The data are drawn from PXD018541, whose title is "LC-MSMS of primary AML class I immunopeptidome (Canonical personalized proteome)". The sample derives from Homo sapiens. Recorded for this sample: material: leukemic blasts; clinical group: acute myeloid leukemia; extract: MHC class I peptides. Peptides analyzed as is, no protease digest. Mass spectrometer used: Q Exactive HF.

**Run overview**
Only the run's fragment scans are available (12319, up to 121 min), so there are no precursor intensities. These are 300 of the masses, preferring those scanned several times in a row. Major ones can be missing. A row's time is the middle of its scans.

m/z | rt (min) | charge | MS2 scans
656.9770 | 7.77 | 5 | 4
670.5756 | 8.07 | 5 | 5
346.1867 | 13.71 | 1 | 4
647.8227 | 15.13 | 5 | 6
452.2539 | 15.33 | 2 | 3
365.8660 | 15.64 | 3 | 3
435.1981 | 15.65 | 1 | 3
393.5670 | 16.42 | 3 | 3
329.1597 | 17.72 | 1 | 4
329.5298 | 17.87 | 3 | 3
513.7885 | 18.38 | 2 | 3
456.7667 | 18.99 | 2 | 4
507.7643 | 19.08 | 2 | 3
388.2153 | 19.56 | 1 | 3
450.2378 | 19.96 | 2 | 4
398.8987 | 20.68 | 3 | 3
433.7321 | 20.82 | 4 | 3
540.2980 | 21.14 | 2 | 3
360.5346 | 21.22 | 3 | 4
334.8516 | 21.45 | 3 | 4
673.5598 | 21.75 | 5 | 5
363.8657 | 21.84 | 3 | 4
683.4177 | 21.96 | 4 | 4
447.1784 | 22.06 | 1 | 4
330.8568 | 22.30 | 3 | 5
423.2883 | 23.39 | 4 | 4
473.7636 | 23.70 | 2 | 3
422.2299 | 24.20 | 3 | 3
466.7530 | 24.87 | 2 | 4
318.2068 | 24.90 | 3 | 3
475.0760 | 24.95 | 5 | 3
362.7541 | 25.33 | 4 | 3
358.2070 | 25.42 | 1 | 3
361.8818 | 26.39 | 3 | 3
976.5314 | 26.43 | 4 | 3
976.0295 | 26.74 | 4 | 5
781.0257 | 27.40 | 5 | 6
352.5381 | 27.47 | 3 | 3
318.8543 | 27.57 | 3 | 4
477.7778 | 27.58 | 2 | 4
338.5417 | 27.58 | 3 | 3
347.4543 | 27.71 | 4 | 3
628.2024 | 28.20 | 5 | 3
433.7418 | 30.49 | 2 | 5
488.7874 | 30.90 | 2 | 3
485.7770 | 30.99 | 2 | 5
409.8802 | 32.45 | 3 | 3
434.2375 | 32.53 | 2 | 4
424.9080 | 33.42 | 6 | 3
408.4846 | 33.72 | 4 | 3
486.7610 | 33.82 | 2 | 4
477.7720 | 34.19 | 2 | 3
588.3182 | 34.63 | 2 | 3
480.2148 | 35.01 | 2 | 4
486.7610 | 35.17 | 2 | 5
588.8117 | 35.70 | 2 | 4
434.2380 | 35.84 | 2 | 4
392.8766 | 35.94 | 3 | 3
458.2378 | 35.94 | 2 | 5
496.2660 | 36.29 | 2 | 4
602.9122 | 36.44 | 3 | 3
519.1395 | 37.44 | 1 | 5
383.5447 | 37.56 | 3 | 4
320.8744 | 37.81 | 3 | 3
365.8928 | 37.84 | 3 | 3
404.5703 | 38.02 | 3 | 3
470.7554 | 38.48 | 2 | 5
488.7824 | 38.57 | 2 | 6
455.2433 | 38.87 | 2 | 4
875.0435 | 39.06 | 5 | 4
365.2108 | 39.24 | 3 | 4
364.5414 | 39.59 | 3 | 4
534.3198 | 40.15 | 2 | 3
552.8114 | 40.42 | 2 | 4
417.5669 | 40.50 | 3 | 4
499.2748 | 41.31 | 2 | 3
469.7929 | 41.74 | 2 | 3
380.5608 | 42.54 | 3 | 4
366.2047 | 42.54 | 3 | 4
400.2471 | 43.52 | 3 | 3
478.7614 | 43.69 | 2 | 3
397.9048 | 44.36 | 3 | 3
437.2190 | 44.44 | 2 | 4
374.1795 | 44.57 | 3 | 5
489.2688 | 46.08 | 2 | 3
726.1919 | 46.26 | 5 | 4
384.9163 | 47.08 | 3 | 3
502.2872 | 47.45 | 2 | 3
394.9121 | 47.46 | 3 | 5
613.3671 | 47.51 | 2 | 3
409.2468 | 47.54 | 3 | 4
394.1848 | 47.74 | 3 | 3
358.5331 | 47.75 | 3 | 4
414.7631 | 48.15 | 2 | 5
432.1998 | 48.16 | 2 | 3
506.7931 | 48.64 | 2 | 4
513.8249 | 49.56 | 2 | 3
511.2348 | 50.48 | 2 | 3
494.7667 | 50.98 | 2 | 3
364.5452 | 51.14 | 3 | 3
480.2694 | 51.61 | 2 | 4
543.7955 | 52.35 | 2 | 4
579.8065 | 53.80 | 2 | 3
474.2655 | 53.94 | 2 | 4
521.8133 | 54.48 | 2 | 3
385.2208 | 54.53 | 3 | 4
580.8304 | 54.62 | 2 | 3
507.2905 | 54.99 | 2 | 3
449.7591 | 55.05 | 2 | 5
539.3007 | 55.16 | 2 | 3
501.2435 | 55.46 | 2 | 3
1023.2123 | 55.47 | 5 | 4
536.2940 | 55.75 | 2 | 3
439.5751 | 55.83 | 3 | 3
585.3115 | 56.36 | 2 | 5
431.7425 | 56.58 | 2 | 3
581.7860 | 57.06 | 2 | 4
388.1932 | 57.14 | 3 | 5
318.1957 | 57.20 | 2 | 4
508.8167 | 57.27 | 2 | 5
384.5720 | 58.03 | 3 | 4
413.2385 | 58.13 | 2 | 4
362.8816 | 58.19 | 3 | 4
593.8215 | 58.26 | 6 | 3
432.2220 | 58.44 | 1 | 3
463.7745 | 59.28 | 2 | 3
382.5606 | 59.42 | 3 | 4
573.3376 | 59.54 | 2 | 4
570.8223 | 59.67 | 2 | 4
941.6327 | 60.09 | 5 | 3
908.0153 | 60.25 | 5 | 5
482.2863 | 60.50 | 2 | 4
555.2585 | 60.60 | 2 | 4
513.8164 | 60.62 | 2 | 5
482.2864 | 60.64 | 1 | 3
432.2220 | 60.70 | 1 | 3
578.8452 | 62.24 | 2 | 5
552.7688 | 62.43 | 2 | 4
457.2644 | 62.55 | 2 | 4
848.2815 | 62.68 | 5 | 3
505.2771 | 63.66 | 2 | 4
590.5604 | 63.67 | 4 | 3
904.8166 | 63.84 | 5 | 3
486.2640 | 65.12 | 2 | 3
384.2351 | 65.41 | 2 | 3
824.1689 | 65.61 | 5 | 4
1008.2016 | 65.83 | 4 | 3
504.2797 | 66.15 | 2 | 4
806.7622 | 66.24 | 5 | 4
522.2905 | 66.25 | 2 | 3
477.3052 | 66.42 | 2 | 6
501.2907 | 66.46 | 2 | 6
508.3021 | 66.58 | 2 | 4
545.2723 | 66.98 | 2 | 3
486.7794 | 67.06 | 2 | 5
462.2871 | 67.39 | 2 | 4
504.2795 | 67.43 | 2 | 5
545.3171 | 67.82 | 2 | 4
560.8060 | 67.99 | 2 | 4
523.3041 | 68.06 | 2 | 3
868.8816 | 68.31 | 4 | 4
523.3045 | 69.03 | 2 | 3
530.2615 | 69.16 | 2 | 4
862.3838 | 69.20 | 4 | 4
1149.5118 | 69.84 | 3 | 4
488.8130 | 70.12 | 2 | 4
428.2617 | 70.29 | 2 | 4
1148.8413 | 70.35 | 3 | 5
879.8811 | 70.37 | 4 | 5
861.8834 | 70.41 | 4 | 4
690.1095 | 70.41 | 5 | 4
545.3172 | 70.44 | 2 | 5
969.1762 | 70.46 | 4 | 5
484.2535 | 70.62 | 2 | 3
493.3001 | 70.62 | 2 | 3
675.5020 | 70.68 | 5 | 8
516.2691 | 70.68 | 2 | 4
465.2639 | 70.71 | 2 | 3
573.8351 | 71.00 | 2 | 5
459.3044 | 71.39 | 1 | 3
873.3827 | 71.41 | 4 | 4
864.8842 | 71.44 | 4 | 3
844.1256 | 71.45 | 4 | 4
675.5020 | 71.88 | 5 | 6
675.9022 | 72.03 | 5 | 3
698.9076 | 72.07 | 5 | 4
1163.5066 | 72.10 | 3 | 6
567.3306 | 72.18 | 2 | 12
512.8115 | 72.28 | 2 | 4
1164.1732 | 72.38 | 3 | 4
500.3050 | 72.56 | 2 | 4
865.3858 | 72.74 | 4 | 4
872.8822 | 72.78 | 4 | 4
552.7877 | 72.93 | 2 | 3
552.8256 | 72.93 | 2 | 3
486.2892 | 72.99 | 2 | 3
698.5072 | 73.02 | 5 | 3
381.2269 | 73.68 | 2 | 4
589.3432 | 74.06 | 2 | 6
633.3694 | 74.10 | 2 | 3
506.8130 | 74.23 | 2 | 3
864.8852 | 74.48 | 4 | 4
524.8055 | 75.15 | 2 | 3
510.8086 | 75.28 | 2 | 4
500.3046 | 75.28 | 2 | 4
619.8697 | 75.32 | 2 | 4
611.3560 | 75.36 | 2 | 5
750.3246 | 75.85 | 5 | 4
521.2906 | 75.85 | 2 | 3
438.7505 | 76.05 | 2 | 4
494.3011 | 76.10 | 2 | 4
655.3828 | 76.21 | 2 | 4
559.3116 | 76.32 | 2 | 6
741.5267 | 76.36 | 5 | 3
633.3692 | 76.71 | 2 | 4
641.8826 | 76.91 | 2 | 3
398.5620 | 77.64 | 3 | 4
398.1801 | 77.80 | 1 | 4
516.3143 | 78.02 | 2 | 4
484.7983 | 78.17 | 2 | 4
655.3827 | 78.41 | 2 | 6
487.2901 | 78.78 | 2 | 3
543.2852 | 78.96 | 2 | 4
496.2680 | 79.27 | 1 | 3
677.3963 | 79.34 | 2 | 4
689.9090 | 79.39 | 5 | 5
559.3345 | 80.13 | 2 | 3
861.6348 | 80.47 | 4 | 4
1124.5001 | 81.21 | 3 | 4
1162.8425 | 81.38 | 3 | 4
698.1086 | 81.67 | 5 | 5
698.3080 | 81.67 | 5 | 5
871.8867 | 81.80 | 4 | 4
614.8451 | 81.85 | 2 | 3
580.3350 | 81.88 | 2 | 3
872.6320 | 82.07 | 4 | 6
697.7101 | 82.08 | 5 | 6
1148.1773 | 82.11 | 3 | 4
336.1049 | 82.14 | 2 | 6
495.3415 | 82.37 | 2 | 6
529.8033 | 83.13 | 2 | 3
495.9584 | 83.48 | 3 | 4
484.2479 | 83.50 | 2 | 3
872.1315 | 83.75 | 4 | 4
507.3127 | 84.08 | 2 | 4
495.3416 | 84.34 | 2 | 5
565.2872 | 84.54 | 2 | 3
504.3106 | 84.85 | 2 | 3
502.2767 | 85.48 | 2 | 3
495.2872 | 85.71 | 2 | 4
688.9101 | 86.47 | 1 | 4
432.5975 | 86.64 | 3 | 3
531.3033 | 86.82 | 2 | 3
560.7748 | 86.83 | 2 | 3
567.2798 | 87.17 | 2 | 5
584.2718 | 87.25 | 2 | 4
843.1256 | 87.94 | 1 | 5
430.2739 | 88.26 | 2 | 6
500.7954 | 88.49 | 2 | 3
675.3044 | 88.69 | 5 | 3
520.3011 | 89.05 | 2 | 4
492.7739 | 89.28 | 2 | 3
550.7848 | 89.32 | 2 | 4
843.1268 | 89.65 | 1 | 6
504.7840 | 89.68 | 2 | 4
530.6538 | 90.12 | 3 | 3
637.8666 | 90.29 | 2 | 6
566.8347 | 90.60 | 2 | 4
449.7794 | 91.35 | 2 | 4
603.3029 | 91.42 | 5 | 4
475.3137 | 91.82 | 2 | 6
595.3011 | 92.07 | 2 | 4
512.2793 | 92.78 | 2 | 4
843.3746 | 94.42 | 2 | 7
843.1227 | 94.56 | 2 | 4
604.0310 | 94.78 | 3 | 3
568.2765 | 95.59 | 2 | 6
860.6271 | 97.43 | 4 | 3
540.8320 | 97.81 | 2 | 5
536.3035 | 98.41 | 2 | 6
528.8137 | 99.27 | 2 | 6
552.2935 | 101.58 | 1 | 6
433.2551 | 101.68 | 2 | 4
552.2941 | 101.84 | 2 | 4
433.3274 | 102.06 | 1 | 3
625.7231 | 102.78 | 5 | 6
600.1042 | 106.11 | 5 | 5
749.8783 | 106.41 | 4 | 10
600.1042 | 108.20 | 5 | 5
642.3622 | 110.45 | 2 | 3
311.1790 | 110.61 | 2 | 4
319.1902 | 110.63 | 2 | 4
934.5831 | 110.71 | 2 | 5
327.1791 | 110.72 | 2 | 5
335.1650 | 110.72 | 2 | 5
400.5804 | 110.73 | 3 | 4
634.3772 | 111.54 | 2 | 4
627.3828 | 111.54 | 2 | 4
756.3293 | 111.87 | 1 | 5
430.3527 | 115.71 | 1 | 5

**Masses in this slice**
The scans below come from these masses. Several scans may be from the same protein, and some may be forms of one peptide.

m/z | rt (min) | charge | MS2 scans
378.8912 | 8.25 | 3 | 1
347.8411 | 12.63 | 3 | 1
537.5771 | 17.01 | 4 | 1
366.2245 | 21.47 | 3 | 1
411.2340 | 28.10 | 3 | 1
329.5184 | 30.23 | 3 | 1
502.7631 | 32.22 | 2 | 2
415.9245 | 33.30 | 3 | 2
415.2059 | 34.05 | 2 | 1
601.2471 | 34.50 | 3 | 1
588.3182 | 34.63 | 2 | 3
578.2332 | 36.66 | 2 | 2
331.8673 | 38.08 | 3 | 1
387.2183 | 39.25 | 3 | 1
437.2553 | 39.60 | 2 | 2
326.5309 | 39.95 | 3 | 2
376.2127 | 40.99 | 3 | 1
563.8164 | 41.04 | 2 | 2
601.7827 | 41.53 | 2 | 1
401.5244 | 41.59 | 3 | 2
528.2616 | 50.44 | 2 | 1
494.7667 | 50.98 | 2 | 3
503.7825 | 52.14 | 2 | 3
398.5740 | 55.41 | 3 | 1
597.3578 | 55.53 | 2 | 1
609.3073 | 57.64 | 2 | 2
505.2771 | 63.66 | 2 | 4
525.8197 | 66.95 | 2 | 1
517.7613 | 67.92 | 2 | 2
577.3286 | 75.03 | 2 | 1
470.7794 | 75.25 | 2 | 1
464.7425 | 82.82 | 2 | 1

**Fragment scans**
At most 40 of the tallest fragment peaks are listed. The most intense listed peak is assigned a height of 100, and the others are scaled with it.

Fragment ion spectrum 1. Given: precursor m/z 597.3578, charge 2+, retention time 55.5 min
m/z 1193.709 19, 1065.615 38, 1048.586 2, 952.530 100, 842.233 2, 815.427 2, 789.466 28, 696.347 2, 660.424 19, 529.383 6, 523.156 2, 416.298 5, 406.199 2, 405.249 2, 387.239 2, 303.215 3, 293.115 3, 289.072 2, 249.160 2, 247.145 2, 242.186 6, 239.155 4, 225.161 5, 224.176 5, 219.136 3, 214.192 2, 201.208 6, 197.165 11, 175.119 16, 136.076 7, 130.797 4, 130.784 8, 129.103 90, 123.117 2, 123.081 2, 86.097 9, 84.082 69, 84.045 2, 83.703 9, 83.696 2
Peak assignments:
175.12 → y1
303.22 → y2
416.30 → y3
529.38 → y4
660.42 → y5
789.47 → y6
952.53 → y7
1065.62 → y8
242.19 → b2
405.25 → b3
1048.59 → y8-NH3
224.18 → b2-H2O
225.16 → b2-NH3
387.24 → b3-H2O
214.19 → a2
1193.71 → parent
293.12 → internal YE
406.20 → internal LYE
84.05 → Imm-E-H2O
84.08 → Imm-K-NH3
86.10 → Imm-L/I
136.08 → Imm-Y
Leading candidate: KLYEMILKR
Assignment confidence: secure, 99%

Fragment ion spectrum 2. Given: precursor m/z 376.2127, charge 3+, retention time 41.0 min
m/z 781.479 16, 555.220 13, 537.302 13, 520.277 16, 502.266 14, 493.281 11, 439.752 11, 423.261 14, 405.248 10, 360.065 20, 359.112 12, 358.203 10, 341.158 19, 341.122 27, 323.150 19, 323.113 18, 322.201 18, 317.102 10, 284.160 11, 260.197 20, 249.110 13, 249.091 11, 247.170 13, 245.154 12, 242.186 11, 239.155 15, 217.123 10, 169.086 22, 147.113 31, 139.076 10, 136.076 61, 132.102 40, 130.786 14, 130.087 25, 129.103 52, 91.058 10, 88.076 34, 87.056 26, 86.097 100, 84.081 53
Peak assignments:
147.11 → y1
260.20 → y2
423.26 → y3
537.30 → y4
242.19 → b2
405.25 → b3
129.10 → y1-H2O
130.09 → y1-NH3
520.28 → y4-NH3
502.27 → b4-NH3
84.08 → Imm-K-NH3
86.10 → Imm-L/I
87.06 → Imm-N
136.08 → Imm-Y
Leading candidate: KIYNANYLK
Assignment confidence: secure, 99%

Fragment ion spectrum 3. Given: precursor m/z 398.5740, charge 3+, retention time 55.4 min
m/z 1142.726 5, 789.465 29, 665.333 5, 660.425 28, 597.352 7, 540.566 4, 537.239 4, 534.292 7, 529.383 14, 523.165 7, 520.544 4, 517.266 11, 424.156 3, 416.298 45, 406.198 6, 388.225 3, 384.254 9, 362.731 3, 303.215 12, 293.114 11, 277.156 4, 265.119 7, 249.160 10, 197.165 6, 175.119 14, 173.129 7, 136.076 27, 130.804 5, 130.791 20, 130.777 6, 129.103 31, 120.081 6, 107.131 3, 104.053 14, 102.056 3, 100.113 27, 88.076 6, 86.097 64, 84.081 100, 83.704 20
The same neutral mass as scan 1, in a different charge state and at about the same time. Shared peaks include scan 1's y1, y2, y3, y4, y5 and y6.
Peak assignments:
175.12 → y1
303.22 → y2
416.30 → y3
529.38 → y4
660.43 → y5
789.47 → y6
534.29 → b4
665.33 → b5
388.23 → b3-NH3
517.27 → b4-NH3
249.16 → internal LY-CO
265.12 → internal YE-CO
277.16 → internal LY
293.11 → internal YE
406.20 → internal LYE
424.16 → internal YEM
537.24 → internal LYEM
84.08 → Imm-K-NH3
86.10 → Imm-L/I
102.06 → Imm-E
104.05 → Imm-M
136.08 → Imm-Y
Leading candidate: KLYEMILKR
Assignment confidence: secure, 99%

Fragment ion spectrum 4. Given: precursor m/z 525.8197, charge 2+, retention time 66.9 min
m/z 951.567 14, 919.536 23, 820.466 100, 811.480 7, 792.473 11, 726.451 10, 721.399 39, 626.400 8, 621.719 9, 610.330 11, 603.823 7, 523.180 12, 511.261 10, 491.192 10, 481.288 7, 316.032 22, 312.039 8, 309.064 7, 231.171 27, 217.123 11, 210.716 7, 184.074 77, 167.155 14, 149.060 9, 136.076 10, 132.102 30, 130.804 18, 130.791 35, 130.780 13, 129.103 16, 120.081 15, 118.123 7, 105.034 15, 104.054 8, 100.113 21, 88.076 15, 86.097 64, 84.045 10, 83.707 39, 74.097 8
Peak assignments:
132.10 → y1
231.17 → y2
726.45 → y6
951.57 → y8
481.29 → b4
610.33 → b5
820.47 → b7
919.54 → b8
792.47 → a7
511.26 → internal PQRE
721.40 → internal PQREPL
84.05 → Imm-E-H2O
86.10 → Imm-L/I
Leading candidate: VPQREPLVL
Assignment confidence: secure, 99%

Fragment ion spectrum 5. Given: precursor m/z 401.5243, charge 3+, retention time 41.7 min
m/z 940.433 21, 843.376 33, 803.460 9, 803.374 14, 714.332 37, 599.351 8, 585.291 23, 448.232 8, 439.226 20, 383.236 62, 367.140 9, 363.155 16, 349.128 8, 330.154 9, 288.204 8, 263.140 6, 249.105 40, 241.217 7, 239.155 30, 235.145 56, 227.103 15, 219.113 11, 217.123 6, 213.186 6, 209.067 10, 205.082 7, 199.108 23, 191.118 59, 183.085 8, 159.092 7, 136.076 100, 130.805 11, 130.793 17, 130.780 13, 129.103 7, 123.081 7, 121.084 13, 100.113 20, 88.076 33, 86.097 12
Peak assignments:
448.23 → y3
585.29 → y4
714.33 → y5
843.38 → y6
940.43 → y7
263.14 → b2
235.15 → a2
136.08 → Imm-Y
159.09 → Imm-W
Leading candidate: VYPEEHSRW
Assignment confidence: secure, 99%

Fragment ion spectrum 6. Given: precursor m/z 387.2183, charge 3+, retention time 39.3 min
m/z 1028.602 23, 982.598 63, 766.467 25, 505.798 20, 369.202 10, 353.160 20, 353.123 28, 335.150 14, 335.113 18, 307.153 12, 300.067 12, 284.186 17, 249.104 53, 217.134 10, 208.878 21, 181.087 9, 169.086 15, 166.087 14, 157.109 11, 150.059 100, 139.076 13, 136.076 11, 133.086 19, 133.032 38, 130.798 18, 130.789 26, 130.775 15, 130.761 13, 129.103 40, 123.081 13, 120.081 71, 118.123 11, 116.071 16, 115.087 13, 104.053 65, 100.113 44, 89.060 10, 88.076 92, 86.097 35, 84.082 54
Peak assignments:
150.06 → y1
766.47 → b6
505.80 → b8²⁺
84.08 → Imm-K-NH3
104.05 → Imm-M
120.08 → Imm-F
Leading candidate: RPERVKPFM
Assignment confidence: probable, 90%

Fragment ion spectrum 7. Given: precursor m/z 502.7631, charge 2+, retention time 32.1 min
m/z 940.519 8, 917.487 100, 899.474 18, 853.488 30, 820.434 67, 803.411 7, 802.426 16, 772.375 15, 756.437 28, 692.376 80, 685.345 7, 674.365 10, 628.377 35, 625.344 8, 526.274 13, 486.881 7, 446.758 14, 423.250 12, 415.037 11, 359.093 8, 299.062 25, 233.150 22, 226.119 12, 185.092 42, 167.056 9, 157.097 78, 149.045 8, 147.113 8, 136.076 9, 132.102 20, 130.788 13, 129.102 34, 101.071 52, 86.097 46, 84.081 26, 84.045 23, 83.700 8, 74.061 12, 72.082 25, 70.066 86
Peak assignments:
132.10 → y1
233.15 → y2
692.38 → y6
820.43 → y7
917.49 → y8
185.09 → b2
526.27 → b5
625.34 → b6
772.38 → b7
628.38 → y6-CH4SO
674.37 → y6-H2O
756.44 → y7-CH4SO
802.43 → y7-H2O
803.41 → y7-NH3
853.49 → y8-CH4SO
899.47 → y8-H2O
157.10 → a2
226.12 → internal PQ
685.35 → internal PQGRVM[Oxidation]
70.07 → Imm-P
72.08 → Imm-V
74.06 → Imm-T
84.05 → Imm-Q-NH3
86.10 → Imm-L/I
101.07 → Imm-Q
Leading candidate: SPQGRVM[Oxidation]TI
Assignment confidence: secure, 99%

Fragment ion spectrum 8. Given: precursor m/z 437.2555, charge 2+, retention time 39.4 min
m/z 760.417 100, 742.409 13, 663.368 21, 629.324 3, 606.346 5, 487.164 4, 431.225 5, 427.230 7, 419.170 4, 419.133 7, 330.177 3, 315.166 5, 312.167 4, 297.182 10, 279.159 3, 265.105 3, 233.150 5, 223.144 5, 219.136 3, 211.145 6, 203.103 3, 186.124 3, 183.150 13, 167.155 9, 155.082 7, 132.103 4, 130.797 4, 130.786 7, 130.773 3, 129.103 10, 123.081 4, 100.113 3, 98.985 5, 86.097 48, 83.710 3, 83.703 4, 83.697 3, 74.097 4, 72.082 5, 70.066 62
Peak assignments:
132.10 → y1
233.15 → y2
606.35 → y6
663.37 → y7
760.42 → y8
211.15 → b2
742.41 → b8
183.15 → a2
155.08 → internal PG
186.12 → internal GK
203.10 → internal TT
330.18 → internal GSGK
427.23 → internal PGSGK
70.07 → Imm-P
86.10 → Imm-L/I
Leading candidate: LPGSGKTTL
Assignment confidence: secure, 99%

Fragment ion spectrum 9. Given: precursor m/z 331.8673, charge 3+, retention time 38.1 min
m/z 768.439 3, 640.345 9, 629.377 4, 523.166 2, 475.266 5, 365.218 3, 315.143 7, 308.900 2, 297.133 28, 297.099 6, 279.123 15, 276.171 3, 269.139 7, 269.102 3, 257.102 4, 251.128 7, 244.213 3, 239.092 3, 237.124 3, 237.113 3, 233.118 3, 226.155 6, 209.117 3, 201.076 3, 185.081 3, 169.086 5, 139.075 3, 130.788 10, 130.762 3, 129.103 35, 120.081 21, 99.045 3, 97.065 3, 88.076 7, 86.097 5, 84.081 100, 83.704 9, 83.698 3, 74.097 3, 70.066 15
Peak assignments:
237.12 → y2
365.22 → y3
640.35 → y6
768.44 → y7
226.16 → b2
629.38 → b6
70.07 → Imm-P
84.08 → Imm-K-NH3
120.08 → Imm-F
Leading candidate: KPKGAFKAF
Assignment confidence: favoured, 80%
Alternatives: KPKFQAFK [outside chance, 20%]
The evidence is split between these peptides.

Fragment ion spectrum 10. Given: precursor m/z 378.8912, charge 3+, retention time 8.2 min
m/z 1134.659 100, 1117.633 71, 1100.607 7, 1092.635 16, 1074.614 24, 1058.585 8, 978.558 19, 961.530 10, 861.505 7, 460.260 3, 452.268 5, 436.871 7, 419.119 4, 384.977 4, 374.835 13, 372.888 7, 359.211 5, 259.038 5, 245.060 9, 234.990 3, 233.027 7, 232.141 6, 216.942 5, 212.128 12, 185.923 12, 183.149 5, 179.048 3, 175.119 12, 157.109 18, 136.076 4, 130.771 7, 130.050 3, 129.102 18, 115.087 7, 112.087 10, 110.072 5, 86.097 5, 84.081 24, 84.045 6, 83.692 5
Peak assignments:
175.12 → y1
232.14 → y2
978.56 → y8
452.27 → b7²⁺
157.11 → y1-H2O
961.53 → y8-NH3
372.89 → parent-H2O³⁺
1134.66 → parent
86.10 → Imm-L/I
112.09 → Imm-R-NH3
136.08 → Imm-Y
Leading candidate: RLYTGRRGR
Assignment confidence: probable, 90%

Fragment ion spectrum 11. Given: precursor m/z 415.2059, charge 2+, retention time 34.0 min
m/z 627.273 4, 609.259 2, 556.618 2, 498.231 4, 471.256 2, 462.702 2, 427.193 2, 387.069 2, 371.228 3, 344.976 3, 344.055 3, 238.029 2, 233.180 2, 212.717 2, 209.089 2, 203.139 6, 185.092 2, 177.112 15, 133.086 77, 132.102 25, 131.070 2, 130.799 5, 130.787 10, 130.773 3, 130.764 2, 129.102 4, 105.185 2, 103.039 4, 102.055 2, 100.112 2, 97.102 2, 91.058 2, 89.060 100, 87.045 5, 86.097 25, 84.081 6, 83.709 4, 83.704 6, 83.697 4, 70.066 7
Peak assignments:
132.10 → y1
203.14 → y2
185.09 → b2
427.19 → b6
498.23 → b7
627.27 → b8
609.26 → b8-H2O
70.07 → Imm-P
86.10 → Imm-L/I
102.06 → Imm-E
Leading candidate: SPAGGGAEAL
Assignment confidence: secure, 99%

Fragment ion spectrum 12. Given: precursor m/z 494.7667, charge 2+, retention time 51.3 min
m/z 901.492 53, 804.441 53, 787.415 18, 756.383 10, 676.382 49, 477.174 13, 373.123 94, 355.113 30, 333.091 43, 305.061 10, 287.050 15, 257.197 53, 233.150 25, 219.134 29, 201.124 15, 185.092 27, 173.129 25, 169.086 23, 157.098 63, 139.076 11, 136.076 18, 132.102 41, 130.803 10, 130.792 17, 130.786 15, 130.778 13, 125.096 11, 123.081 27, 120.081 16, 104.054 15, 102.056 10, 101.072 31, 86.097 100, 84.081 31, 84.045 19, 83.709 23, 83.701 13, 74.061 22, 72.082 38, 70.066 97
Relative to scan 7, the neutral mass is about 15.99 Da lighter. Shared peaks include scan 7's b2, y1 and y2. Moved by the same mass: scan 7's b7 to 756.38, y6 to 676.38, y7 to 804.44, y8 to 901.49.
Peak assignments:
132.10 → y1
233.15 → y2
676.38 → y6
804.44 → y7
901.49 → y8
185.09 → b2
756.38 → b7
787.42 → y7-NH3
157.10 → a2
70.07 → Imm-P
72.08 → Imm-V
74.06 → Imm-T
84.05 → Imm-Q-NH3
86.10 → Imm-L/I
101.07 → Imm-Q
104.05 → Imm-M
Leading candidate: SPQGRVMTI
Assignment confidence: secure, 99%

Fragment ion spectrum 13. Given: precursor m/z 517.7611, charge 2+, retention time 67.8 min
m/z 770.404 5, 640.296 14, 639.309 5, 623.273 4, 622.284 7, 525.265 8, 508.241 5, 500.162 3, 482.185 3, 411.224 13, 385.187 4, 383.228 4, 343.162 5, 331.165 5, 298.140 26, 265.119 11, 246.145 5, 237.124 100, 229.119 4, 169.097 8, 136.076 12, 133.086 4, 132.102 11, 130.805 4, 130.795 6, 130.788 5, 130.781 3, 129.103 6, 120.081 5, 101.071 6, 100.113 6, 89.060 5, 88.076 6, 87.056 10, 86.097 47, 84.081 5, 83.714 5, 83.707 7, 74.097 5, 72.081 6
Peak assignments:
132.10 → y1
246.15 → y2
770.40 → y7
265.12 → b2
229.12 → y2-NH3
343.16 → y3-NH3
237.12 → a2
169.10 → internal PA
298.14 → internal PAE
411.22 → internal PAEL
525.27 → internal PAELN
639.31 → internal PAELNN
86.10 → Imm-L/I
87.06 → Imm-N
136.08 → Imm-Y
Leading candidate: TYPAELNNI
Assignment confidence: probable, 90%

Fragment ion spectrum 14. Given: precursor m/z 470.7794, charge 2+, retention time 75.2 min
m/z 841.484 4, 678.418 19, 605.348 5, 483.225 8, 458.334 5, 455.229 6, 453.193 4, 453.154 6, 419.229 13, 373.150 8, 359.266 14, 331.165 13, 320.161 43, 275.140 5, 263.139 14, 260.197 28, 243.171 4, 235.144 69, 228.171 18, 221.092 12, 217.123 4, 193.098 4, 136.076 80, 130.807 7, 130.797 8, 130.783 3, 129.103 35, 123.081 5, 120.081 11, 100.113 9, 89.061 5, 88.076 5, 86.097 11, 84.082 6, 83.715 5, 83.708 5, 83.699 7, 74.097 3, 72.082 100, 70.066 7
Peak assignments:
260.20 → y2
359.27 → y3
458.33 → y4
678.42 → y6
841.48 → y7
263.14 → b2
320.16 → b3
483.23 → b4
243.17 → y2-NH3
235.14 → a2
455.23 → a4
193.10 → internal YG-CO
221.09 → internal YG
228.17 → internal VK
419.23 → internal GYVV
72.08 → Imm-V
84.08 → Imm-K-NH3
86.10 → Imm-L/I
136.08 → Imm-Y
Leading candidate: VYGYVVKL
Assignment confidence: secure, 99%

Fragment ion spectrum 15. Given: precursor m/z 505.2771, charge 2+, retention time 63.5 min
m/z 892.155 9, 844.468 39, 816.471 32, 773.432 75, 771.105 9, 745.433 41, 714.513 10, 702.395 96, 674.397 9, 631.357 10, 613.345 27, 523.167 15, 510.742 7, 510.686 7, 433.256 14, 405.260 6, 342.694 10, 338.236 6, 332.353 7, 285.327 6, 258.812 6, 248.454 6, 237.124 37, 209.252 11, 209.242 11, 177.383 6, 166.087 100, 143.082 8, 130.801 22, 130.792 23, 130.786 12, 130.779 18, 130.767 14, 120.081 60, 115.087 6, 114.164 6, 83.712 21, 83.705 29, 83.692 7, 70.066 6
Peak assignments:
166.09 → y1
237.12 → y2
433.26 → b3
631.36 → b5
702.40 → b6
773.43 → b7
844.47 → b8
613.35 → b5-H2O
342.69 → b6-H2O²⁺
405.26 → a3
674.40 → a6
745.43 → a7
816.47 → a8
115.09 → internal AA-CO
143.08 → internal AA
70.07 → Imm-P
120.08 → Imm-F
Leading candidate: RYIPTAAAF
Assignment confidence: secure, 99%

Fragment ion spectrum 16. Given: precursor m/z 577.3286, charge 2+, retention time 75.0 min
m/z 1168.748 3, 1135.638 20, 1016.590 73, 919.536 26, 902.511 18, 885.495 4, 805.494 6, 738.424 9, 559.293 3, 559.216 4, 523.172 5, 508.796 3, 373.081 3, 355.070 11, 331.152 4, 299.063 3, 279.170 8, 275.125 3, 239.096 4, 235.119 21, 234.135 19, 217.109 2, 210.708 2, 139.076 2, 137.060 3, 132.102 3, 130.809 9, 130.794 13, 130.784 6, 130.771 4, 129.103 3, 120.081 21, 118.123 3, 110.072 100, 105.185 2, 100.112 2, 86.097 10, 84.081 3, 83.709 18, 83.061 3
Peak assignments:
132.10 → y1
279.17 → y2
805.49 → y7
919.54 → y8
1016.59 → y9
508.80 → y9²⁺
235.12 → b2
902.51 → y8-NH3
217.11 → b2-H2O
331.15 → b3-H2O
86.10 → Imm-L/I
110.07 → Imm-H
120.08 → Imm-F
Leading candidate: HPNTRIGVFL
Assignment confidence: secure, 98%

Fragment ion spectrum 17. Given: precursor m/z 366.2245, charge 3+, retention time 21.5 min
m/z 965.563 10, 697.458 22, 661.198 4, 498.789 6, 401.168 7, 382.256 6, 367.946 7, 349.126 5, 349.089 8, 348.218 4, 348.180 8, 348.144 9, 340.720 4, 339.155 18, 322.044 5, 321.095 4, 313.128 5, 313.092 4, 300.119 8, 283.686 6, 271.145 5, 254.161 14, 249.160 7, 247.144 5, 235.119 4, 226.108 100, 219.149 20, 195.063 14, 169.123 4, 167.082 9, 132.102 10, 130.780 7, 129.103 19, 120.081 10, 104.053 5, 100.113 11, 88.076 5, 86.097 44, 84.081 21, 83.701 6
Peak assignments:
132.10 → y1
254.16 → b2
382.26 → b3
965.56 → b8
84.08 → Imm-K-NH3
86.10 → Imm-L/I
Leading candidate: RPKAVREQL
Assignment confidence: probable, 90%

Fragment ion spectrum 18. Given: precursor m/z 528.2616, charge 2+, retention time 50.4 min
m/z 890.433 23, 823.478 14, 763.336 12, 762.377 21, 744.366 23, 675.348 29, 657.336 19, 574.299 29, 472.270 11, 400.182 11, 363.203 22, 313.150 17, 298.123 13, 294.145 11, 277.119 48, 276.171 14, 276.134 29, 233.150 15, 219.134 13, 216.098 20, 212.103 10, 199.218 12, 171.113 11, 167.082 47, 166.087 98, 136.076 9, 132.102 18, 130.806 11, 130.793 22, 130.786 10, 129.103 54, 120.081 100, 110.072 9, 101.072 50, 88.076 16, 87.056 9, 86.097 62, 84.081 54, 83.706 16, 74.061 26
Peak assignments:
166.09 → y1
294.15 → y2
276.17 → b2
363.20 → b3
574.30 → b5
675.35 → b6
762.38 → b7
890.43 → b8
276.13 → y2-H2O
277.12 → y2-NH3
657.34 → b6-H2O
744.37 → b7-H2O
212.10 → internal PN
216.10 → internal NT
313.15 → internal PNT
400.18 → internal SPNT
74.06 → Imm-T
84.08 → Imm-K-NH3
87.06 → Imm-N
101.07 → Imm-Q
120.08 → Imm-F
Leading candidate: KFSPNTSQF
Assignment confidence: secure, 99%

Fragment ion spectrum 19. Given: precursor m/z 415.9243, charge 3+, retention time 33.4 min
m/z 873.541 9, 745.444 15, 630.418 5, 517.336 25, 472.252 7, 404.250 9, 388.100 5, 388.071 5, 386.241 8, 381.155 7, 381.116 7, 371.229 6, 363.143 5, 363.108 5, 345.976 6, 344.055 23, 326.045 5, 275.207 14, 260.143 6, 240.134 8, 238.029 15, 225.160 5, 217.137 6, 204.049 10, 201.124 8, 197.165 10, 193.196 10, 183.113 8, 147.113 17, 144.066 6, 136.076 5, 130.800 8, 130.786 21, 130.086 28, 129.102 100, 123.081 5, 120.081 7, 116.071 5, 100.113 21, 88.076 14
Peak assignments:
147.11 → y1
275.21 → y2
404.25 → y3
517.34 → y4
630.42 → y5
745.44 → y6
873.54 → y7
129.10 → y1-H2O
130.09 → y1-NH3
386.24 → y3-H2O
225.16 → b2-NH3
371.23 → internal LEK
Leading candidate: KIMKDILEKK
Assignment confidence: secure, 99%

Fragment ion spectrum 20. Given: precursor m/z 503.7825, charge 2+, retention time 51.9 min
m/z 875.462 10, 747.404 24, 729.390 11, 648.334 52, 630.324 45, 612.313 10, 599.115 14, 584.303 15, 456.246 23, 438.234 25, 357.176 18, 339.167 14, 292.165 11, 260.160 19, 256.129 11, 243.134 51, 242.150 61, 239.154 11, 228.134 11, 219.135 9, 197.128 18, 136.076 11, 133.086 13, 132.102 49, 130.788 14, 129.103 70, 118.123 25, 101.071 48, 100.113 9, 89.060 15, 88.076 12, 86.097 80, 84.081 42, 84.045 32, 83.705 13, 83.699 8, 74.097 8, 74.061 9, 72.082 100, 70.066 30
Peak assignments:
132.10 → y1
260.16 → y2
292.17 → b2
648.33 → b6
747.40 → b7
875.46 → b8
438.23 → b8²⁺
242.15 → y2-H2O
243.13 → y2-NH3
630.32 → b6-H2O
729.39 → b7-H2O
228.13 → internal VQ
256.13 → internal PAS
357.18 → internal PAST
456.25 → internal PASTV
584.30 → internal PASTVQ
70.07 → Imm-P
72.08 → Imm-V
74.06 → Imm-T
84.05 → Imm-Q-NH3
84.08 → Imm-K-NH3
86.10 → Imm-L/I
101.07 → Imm-Q
136.08 → Imm-Y
Leading candidate: KYPASTVQI
Assignment confidence: secure, 99%

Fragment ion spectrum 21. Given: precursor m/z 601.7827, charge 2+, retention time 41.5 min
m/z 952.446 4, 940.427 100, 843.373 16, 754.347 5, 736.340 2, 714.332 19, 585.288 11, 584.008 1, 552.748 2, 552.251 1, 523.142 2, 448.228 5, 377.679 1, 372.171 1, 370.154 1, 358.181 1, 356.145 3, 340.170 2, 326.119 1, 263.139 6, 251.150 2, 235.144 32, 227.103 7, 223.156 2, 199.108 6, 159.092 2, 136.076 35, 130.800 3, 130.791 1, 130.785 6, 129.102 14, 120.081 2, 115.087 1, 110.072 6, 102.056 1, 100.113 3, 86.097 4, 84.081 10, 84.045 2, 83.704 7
The same neutral mass as scan 5, in a different charge state and at about the same time. Shared peaks include scan 5's b2, y3, y4, y5, y6 and y7.
Peak assignments:
448.23 → y3
585.29 → y4
714.33 → y5
843.37 → y6
940.43 → y7
552.25 → y8²⁺
263.14 → b2
235.14 → a2
199.11 → internal PE-CO
227.10 → internal PE
356.15 → internal PEE
736.34 → internal PEEHSR
84.05 → Imm-E-H2O
102.06 → Imm-E
110.07 → Imm-H
136.08 → Imm-Y
159.09 → Imm-W
Leading candidate: VYPEEHSRW
Assignment confidence: secure, 99%

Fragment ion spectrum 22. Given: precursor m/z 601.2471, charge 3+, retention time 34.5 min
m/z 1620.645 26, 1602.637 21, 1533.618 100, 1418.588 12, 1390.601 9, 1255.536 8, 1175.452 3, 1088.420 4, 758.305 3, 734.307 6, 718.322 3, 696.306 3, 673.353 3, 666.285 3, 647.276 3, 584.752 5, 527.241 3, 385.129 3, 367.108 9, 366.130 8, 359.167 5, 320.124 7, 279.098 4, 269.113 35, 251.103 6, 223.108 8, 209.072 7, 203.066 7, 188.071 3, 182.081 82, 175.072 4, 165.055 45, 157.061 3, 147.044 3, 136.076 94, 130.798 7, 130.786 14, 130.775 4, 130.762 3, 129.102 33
Peak assignments:
182.08 → y1
269.11 → y2
203.07 → b2
359.17 → b3
647.28 → b7
734.31 → b8
527.24 → b10²⁺
584.75 → b11²⁺
1255.54 → b12
1418.59 → b13
1533.62 → b14
1620.65 → b15
251.10 → y2-H2O
366.13 → y3-H2O
758.31 → b14-H2O²⁺
1602.64 → b15-H2O
175.07 → a2
1390.60 → a13
279.10 → internal YD
136.08 → Imm-Y
Leading candidate: SDRSSGGSYRDSYDSY
Assignment confidence: secure, 99%

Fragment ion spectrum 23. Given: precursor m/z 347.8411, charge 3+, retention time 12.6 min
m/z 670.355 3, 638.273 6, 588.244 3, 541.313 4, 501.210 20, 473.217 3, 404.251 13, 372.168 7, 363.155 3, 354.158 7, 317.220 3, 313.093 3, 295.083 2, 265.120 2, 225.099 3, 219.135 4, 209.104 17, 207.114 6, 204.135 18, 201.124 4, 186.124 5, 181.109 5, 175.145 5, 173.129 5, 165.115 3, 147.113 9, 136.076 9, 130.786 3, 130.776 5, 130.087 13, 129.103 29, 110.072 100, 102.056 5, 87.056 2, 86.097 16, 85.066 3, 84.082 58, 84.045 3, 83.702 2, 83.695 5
Peak assignments:
147.11 → y1
204.14 → y2
317.22 → y3
404.25 → y4
541.31 → y5
670.36 → y6
209.10 → b2
372.17 → b3
501.21 → b4
638.27 → b5
363.16 → b6²⁺
129.10 → y1-H2O
130.09 → y1-NH3
186.12 → y2-H2O
354.16 → b3-H2O
181.11 → a2
473.22 → a4
173.13 → internal SL-CO
201.12 → internal SL
225.10 → internal HS
84.05 → Imm-E-H2O
84.08 → Imm-K-NH3
86.10 → Imm-L/I
102.06 → Imm-E
110.07 → Imm-H
136.08 → Imm-Y
Leading candidate: HAYEHSLGK
Assignment confidence: secure, 99%

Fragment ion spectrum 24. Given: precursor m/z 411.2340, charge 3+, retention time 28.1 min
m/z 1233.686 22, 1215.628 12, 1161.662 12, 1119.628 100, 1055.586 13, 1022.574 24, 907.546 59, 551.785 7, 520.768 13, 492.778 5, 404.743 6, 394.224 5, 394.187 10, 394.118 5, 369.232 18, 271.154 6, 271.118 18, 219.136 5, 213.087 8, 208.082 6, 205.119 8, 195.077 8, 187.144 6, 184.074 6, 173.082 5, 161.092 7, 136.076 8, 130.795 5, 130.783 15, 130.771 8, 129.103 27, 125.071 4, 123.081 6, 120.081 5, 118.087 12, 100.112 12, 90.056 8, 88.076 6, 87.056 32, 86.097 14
Peak assignments: no assignments
Leading candidate: not identified

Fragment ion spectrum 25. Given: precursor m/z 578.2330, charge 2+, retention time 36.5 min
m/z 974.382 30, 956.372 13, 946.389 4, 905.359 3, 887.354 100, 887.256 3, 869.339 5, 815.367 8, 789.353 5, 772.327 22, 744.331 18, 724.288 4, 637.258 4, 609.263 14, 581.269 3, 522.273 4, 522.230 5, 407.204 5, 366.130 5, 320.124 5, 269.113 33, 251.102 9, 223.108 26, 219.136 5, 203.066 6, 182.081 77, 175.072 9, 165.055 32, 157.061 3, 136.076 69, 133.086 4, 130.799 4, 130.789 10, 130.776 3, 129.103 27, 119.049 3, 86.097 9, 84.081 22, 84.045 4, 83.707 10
Compared with scan 22, this peptide measures about 646.27 Da lighter. Recurring here: scan 22's y1 and y2. Shifted by that mass: that scan's b12 to 609.26 (b5 here), b13 to 772.33 (b6 here), b14 to 887.35 (b7 here), b15 to 974.38 (b8 here).
Peak assignments:
182.08 → y1
269.11 → y2
905.36 → y7
251.10 → b2
407.20 → b3
522.23 → b4
609.26 → b5
772.33 → b6
887.35 → b7
974.38 → b8
366.13 → y3-H2O
869.34 → b7-H2O
956.37 → b8-H2O
223.11 → a2
581.27 → a5
744.33 → a6
946.39 → a8
175.07 → internal DS-CO
203.07 → internal DS
136.08 → Imm-Y
Leading candidate: SYRDSYDSY
Assignment confidence: secure, 99%

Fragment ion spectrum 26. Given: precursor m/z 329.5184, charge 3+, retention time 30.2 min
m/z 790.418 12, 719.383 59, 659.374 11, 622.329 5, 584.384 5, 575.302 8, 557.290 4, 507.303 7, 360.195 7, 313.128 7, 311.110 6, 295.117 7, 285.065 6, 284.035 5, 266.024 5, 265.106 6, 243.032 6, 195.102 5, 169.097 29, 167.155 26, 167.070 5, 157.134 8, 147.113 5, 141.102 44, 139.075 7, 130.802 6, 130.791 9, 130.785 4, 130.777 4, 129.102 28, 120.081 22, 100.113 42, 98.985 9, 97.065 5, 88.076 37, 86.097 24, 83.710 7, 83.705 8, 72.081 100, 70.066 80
Peak assignments:
507.30 → y4
622.33 → y5
719.38 → y6
360.20 → y6²⁺
790.42 → y7
141.10 → internal PA-CO
169.10 → internal PA
70.07 → Imm-P
72.08 → Imm-V
120.08 → Imm-F
Leading candidate: VPAPDRKGF
Assignment confidence: secure, 99%

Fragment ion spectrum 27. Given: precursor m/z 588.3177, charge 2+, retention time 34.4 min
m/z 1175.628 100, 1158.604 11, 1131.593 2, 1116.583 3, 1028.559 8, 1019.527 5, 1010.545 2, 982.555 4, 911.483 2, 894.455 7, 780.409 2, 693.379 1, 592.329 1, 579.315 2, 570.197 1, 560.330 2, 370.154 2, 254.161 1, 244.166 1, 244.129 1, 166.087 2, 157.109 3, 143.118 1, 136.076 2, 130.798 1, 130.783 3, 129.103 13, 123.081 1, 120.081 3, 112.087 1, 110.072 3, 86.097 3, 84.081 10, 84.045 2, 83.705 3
Peak assignments:
166.09 → y1
1019.53 → y9
254.16 → b2
911.48 → b8
1010.55 → b9
592.33 → b5-NH3
693.38 → b6-NH3
780.41 → b7-NH3
894.46 → b8-NH3
982.56 → a9
579.32 → parent-H2O²⁺
1175.63 → parent
84.05 → Imm-Q-NH3
112.09 → Imm-R-NH3
120.08 → Imm-F
Leading candidate: RPQRATSNVF
Assignment confidence: probable, 90%

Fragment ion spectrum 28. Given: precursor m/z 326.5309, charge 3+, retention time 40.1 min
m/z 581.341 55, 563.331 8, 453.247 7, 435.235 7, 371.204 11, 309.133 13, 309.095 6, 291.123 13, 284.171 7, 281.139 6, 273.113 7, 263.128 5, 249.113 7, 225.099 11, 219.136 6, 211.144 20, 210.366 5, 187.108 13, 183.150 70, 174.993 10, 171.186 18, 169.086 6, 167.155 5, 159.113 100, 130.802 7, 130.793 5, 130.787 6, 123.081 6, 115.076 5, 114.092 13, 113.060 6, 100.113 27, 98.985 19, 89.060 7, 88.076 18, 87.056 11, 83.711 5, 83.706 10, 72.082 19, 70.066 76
Peak assignments:
284.17 → y2
371.20 → y3
581.34 → y5
187.11 → b2
563.33 → y5-H2O
159.11 → a2
183.15 → internal PL-CO
211.14 → internal PL
225.10 → internal SH
435.24 → internal PISH
70.07 → Imm-P
72.08 → Imm-V
Leading candidate: SVPLPISHK
Assignment confidence: probable, 95%

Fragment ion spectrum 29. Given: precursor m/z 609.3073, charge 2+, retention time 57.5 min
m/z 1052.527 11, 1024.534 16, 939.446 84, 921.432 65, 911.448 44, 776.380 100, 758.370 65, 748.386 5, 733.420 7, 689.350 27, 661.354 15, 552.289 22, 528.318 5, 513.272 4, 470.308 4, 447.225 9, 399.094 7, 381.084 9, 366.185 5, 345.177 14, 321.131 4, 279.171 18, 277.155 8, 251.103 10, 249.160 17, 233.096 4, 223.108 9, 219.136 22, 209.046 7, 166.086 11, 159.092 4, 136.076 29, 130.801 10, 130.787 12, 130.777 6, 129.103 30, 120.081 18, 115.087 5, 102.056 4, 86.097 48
Peak assignments:
166.09 → y1
279.17 → y2
552.29 → b5
689.35 → b6
345.18 → b6²⁺
776.38 → b7
939.45 → b8
1052.53 → b9
758.37 → b7-H2O
921.43 → b8-H2O
661.35 → a6
748.39 → a7
911.45 → a8
1024.53 → a9
223.11 → internal SY-CO
249.16 → internal YI-CO
251.10 → internal SY
277.16 → internal YI
86.10 → Imm-L/I
120.08 → Imm-F
136.08 → Imm-Y
Leading candidate: SPRPNHSYIF
Assignment confidence: secure, 99%

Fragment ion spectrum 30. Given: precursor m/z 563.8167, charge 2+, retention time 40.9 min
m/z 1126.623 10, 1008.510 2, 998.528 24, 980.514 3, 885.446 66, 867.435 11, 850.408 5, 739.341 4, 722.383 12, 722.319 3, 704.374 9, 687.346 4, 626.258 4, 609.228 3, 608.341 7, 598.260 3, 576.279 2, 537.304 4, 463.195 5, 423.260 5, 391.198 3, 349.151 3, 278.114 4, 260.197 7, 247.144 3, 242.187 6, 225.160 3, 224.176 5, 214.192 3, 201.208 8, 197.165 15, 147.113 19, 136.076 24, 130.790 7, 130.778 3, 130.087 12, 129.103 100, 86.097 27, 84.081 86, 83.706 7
Same neutral mass as scan 2, in a different charge state and at about the same time. Shared peaks include scan 2's b2, y1, y2, y3 and y4.
Peak assignments:
147.11 → y1
260.20 → y2
423.26 → y3
537.30 → y4
608.34 → y5
722.38 → y6
885.45 → y7
998.53 → y8
242.19 → b2
704.37 → b6
867.44 → b7
980.51 → b8
129.10 → y1-H2O
130.09 → y1-NH3
224.18 → b2-H2O
225.16 → b2-NH3
687.35 → b6-NH3
850.41 → b7-NH3
214.19 → a2
1126.62 → parent
278.11 → internal YN
349.15 → internal YNA
391.20 → internal IYN
463.20 → internal YNAN
84.08 → Imm-K-NH3
86.10 → Imm-L/I
136.08 → Imm-Y
Leading candidate: KIYNANYLK
Assignment confidence: secure, 99%

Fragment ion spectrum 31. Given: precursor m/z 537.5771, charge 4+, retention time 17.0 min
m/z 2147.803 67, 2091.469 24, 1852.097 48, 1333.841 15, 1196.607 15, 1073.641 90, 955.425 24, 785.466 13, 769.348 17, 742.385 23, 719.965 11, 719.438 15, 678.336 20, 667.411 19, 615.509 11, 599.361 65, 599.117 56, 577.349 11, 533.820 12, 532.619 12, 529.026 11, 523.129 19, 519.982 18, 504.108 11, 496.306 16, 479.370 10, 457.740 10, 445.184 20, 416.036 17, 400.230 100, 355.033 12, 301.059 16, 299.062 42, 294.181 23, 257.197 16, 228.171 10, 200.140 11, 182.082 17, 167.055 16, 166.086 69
Peak assignments: no assignments
Leading candidate: unidentified

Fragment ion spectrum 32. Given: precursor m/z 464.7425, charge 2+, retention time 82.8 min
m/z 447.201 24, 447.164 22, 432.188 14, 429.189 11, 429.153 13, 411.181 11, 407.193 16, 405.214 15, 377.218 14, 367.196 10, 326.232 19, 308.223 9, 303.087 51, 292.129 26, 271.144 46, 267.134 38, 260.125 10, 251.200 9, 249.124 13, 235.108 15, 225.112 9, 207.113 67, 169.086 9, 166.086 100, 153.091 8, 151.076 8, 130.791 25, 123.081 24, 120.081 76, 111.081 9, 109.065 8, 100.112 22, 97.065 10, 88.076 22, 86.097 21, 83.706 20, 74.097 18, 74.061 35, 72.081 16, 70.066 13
Peak assignments:
166.09 → y1
267.13 → y2
235.11 → b2
292.13 → b3
405.21 → b4
249.12 → y2-H2O
407.19 → y4-H2O
207.11 → a2
377.22 → a4
260.13 → internal SAT
72.08 → Imm-V
74.06 → Imm-T
86.10 → Imm-L/I
120.08 → Imm-F
Leading candidate: AYGLVSATF
Assignment confidence: secure, 99%

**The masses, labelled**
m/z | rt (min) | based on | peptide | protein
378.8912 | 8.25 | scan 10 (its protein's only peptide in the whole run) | RLYTGRRGR | IMPA2 (rests on one peptide)
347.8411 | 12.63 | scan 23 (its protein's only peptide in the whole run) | HAYEHSLGK | PLIN3 (rests on one peptide)
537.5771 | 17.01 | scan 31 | no label | -
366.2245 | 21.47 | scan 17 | RPKAVREQL | IRF2BP1
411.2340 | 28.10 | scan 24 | no label | -
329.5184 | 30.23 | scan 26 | VPAPDRKGF | PADI4
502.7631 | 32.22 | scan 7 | SPQGRVM[Oxidation]TI | PCBP1
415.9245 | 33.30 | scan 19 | KIMKDILEKK | HSP90AA1
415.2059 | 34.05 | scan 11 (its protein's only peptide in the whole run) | SPAGGGAEAL | TRIM28 (rests on one peptide)
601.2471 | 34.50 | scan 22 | SDRSSGGSYRDSYDSY | CIRBP
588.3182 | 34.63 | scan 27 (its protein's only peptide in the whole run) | RPQRATSNVF | MYL12A (or a close relative) (rests on one peptide)
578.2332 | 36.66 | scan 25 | SYRDSYDSY | CIRBP
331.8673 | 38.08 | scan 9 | KPKGAFKAF (uncertain) | NSFL1C, if the peptide is right
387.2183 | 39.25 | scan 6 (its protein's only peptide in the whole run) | RPERVKPFM | TPT1 (rests on one peptide)
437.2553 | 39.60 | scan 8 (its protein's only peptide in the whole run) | LPGSGKTTL | N4BP2L2 (or a close relative) (rests on one peptide)
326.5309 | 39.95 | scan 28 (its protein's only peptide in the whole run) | SVPLPISHK | USP11 (rests on one peptide)
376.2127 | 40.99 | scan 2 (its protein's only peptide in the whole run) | KIYNANYLK | FAM216A (rests on one peptide)
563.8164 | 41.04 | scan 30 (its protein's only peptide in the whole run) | KIYNANYLK | FAM216A (rests on one peptide)
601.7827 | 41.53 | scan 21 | VYPEEHSRW | RSRP1
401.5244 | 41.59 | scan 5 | VYPEEHSRW | RSRP1
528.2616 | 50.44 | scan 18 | KFSPNTSQF | BUB3
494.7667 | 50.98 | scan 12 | SPQGRVMTI | PCBP1
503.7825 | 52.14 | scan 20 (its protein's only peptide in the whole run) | KYPASTVQI | NOP56 (rests on one peptide)
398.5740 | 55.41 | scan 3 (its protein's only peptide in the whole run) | KLYEMILKR | ARL4C (rests on one peptide)
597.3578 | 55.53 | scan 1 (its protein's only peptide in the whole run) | KLYEMILKR | ARL4C (rests on one peptide)
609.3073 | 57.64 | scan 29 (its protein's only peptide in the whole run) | SPRPNHSYIF | FAM117A (rests on one peptide)
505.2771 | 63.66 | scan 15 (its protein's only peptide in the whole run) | RYIPTAAAF | SEC61A1 (or a close relative) (rests on one peptide)
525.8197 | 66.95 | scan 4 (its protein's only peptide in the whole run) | VPQREPLVL | PNRC1 (rests on one peptide)
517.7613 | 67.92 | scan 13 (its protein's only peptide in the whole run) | TYPAELNNI | AHR (rests on one peptide)
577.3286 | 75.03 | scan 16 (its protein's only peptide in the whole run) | HPNTRIGVFL | CYBB (rests on one peptide)
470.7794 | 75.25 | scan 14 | VYGYVVKL | PTPRC
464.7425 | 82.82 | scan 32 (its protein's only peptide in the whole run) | AYGLVSATF | MFSD14A (rests on one peptide)

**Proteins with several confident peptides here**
- Scans 22 and 25: 2 peptides of Cold-inducible RNA-binding protein (CIRBP, Q14011). These scans cover residues 152-167 of its 172 residues.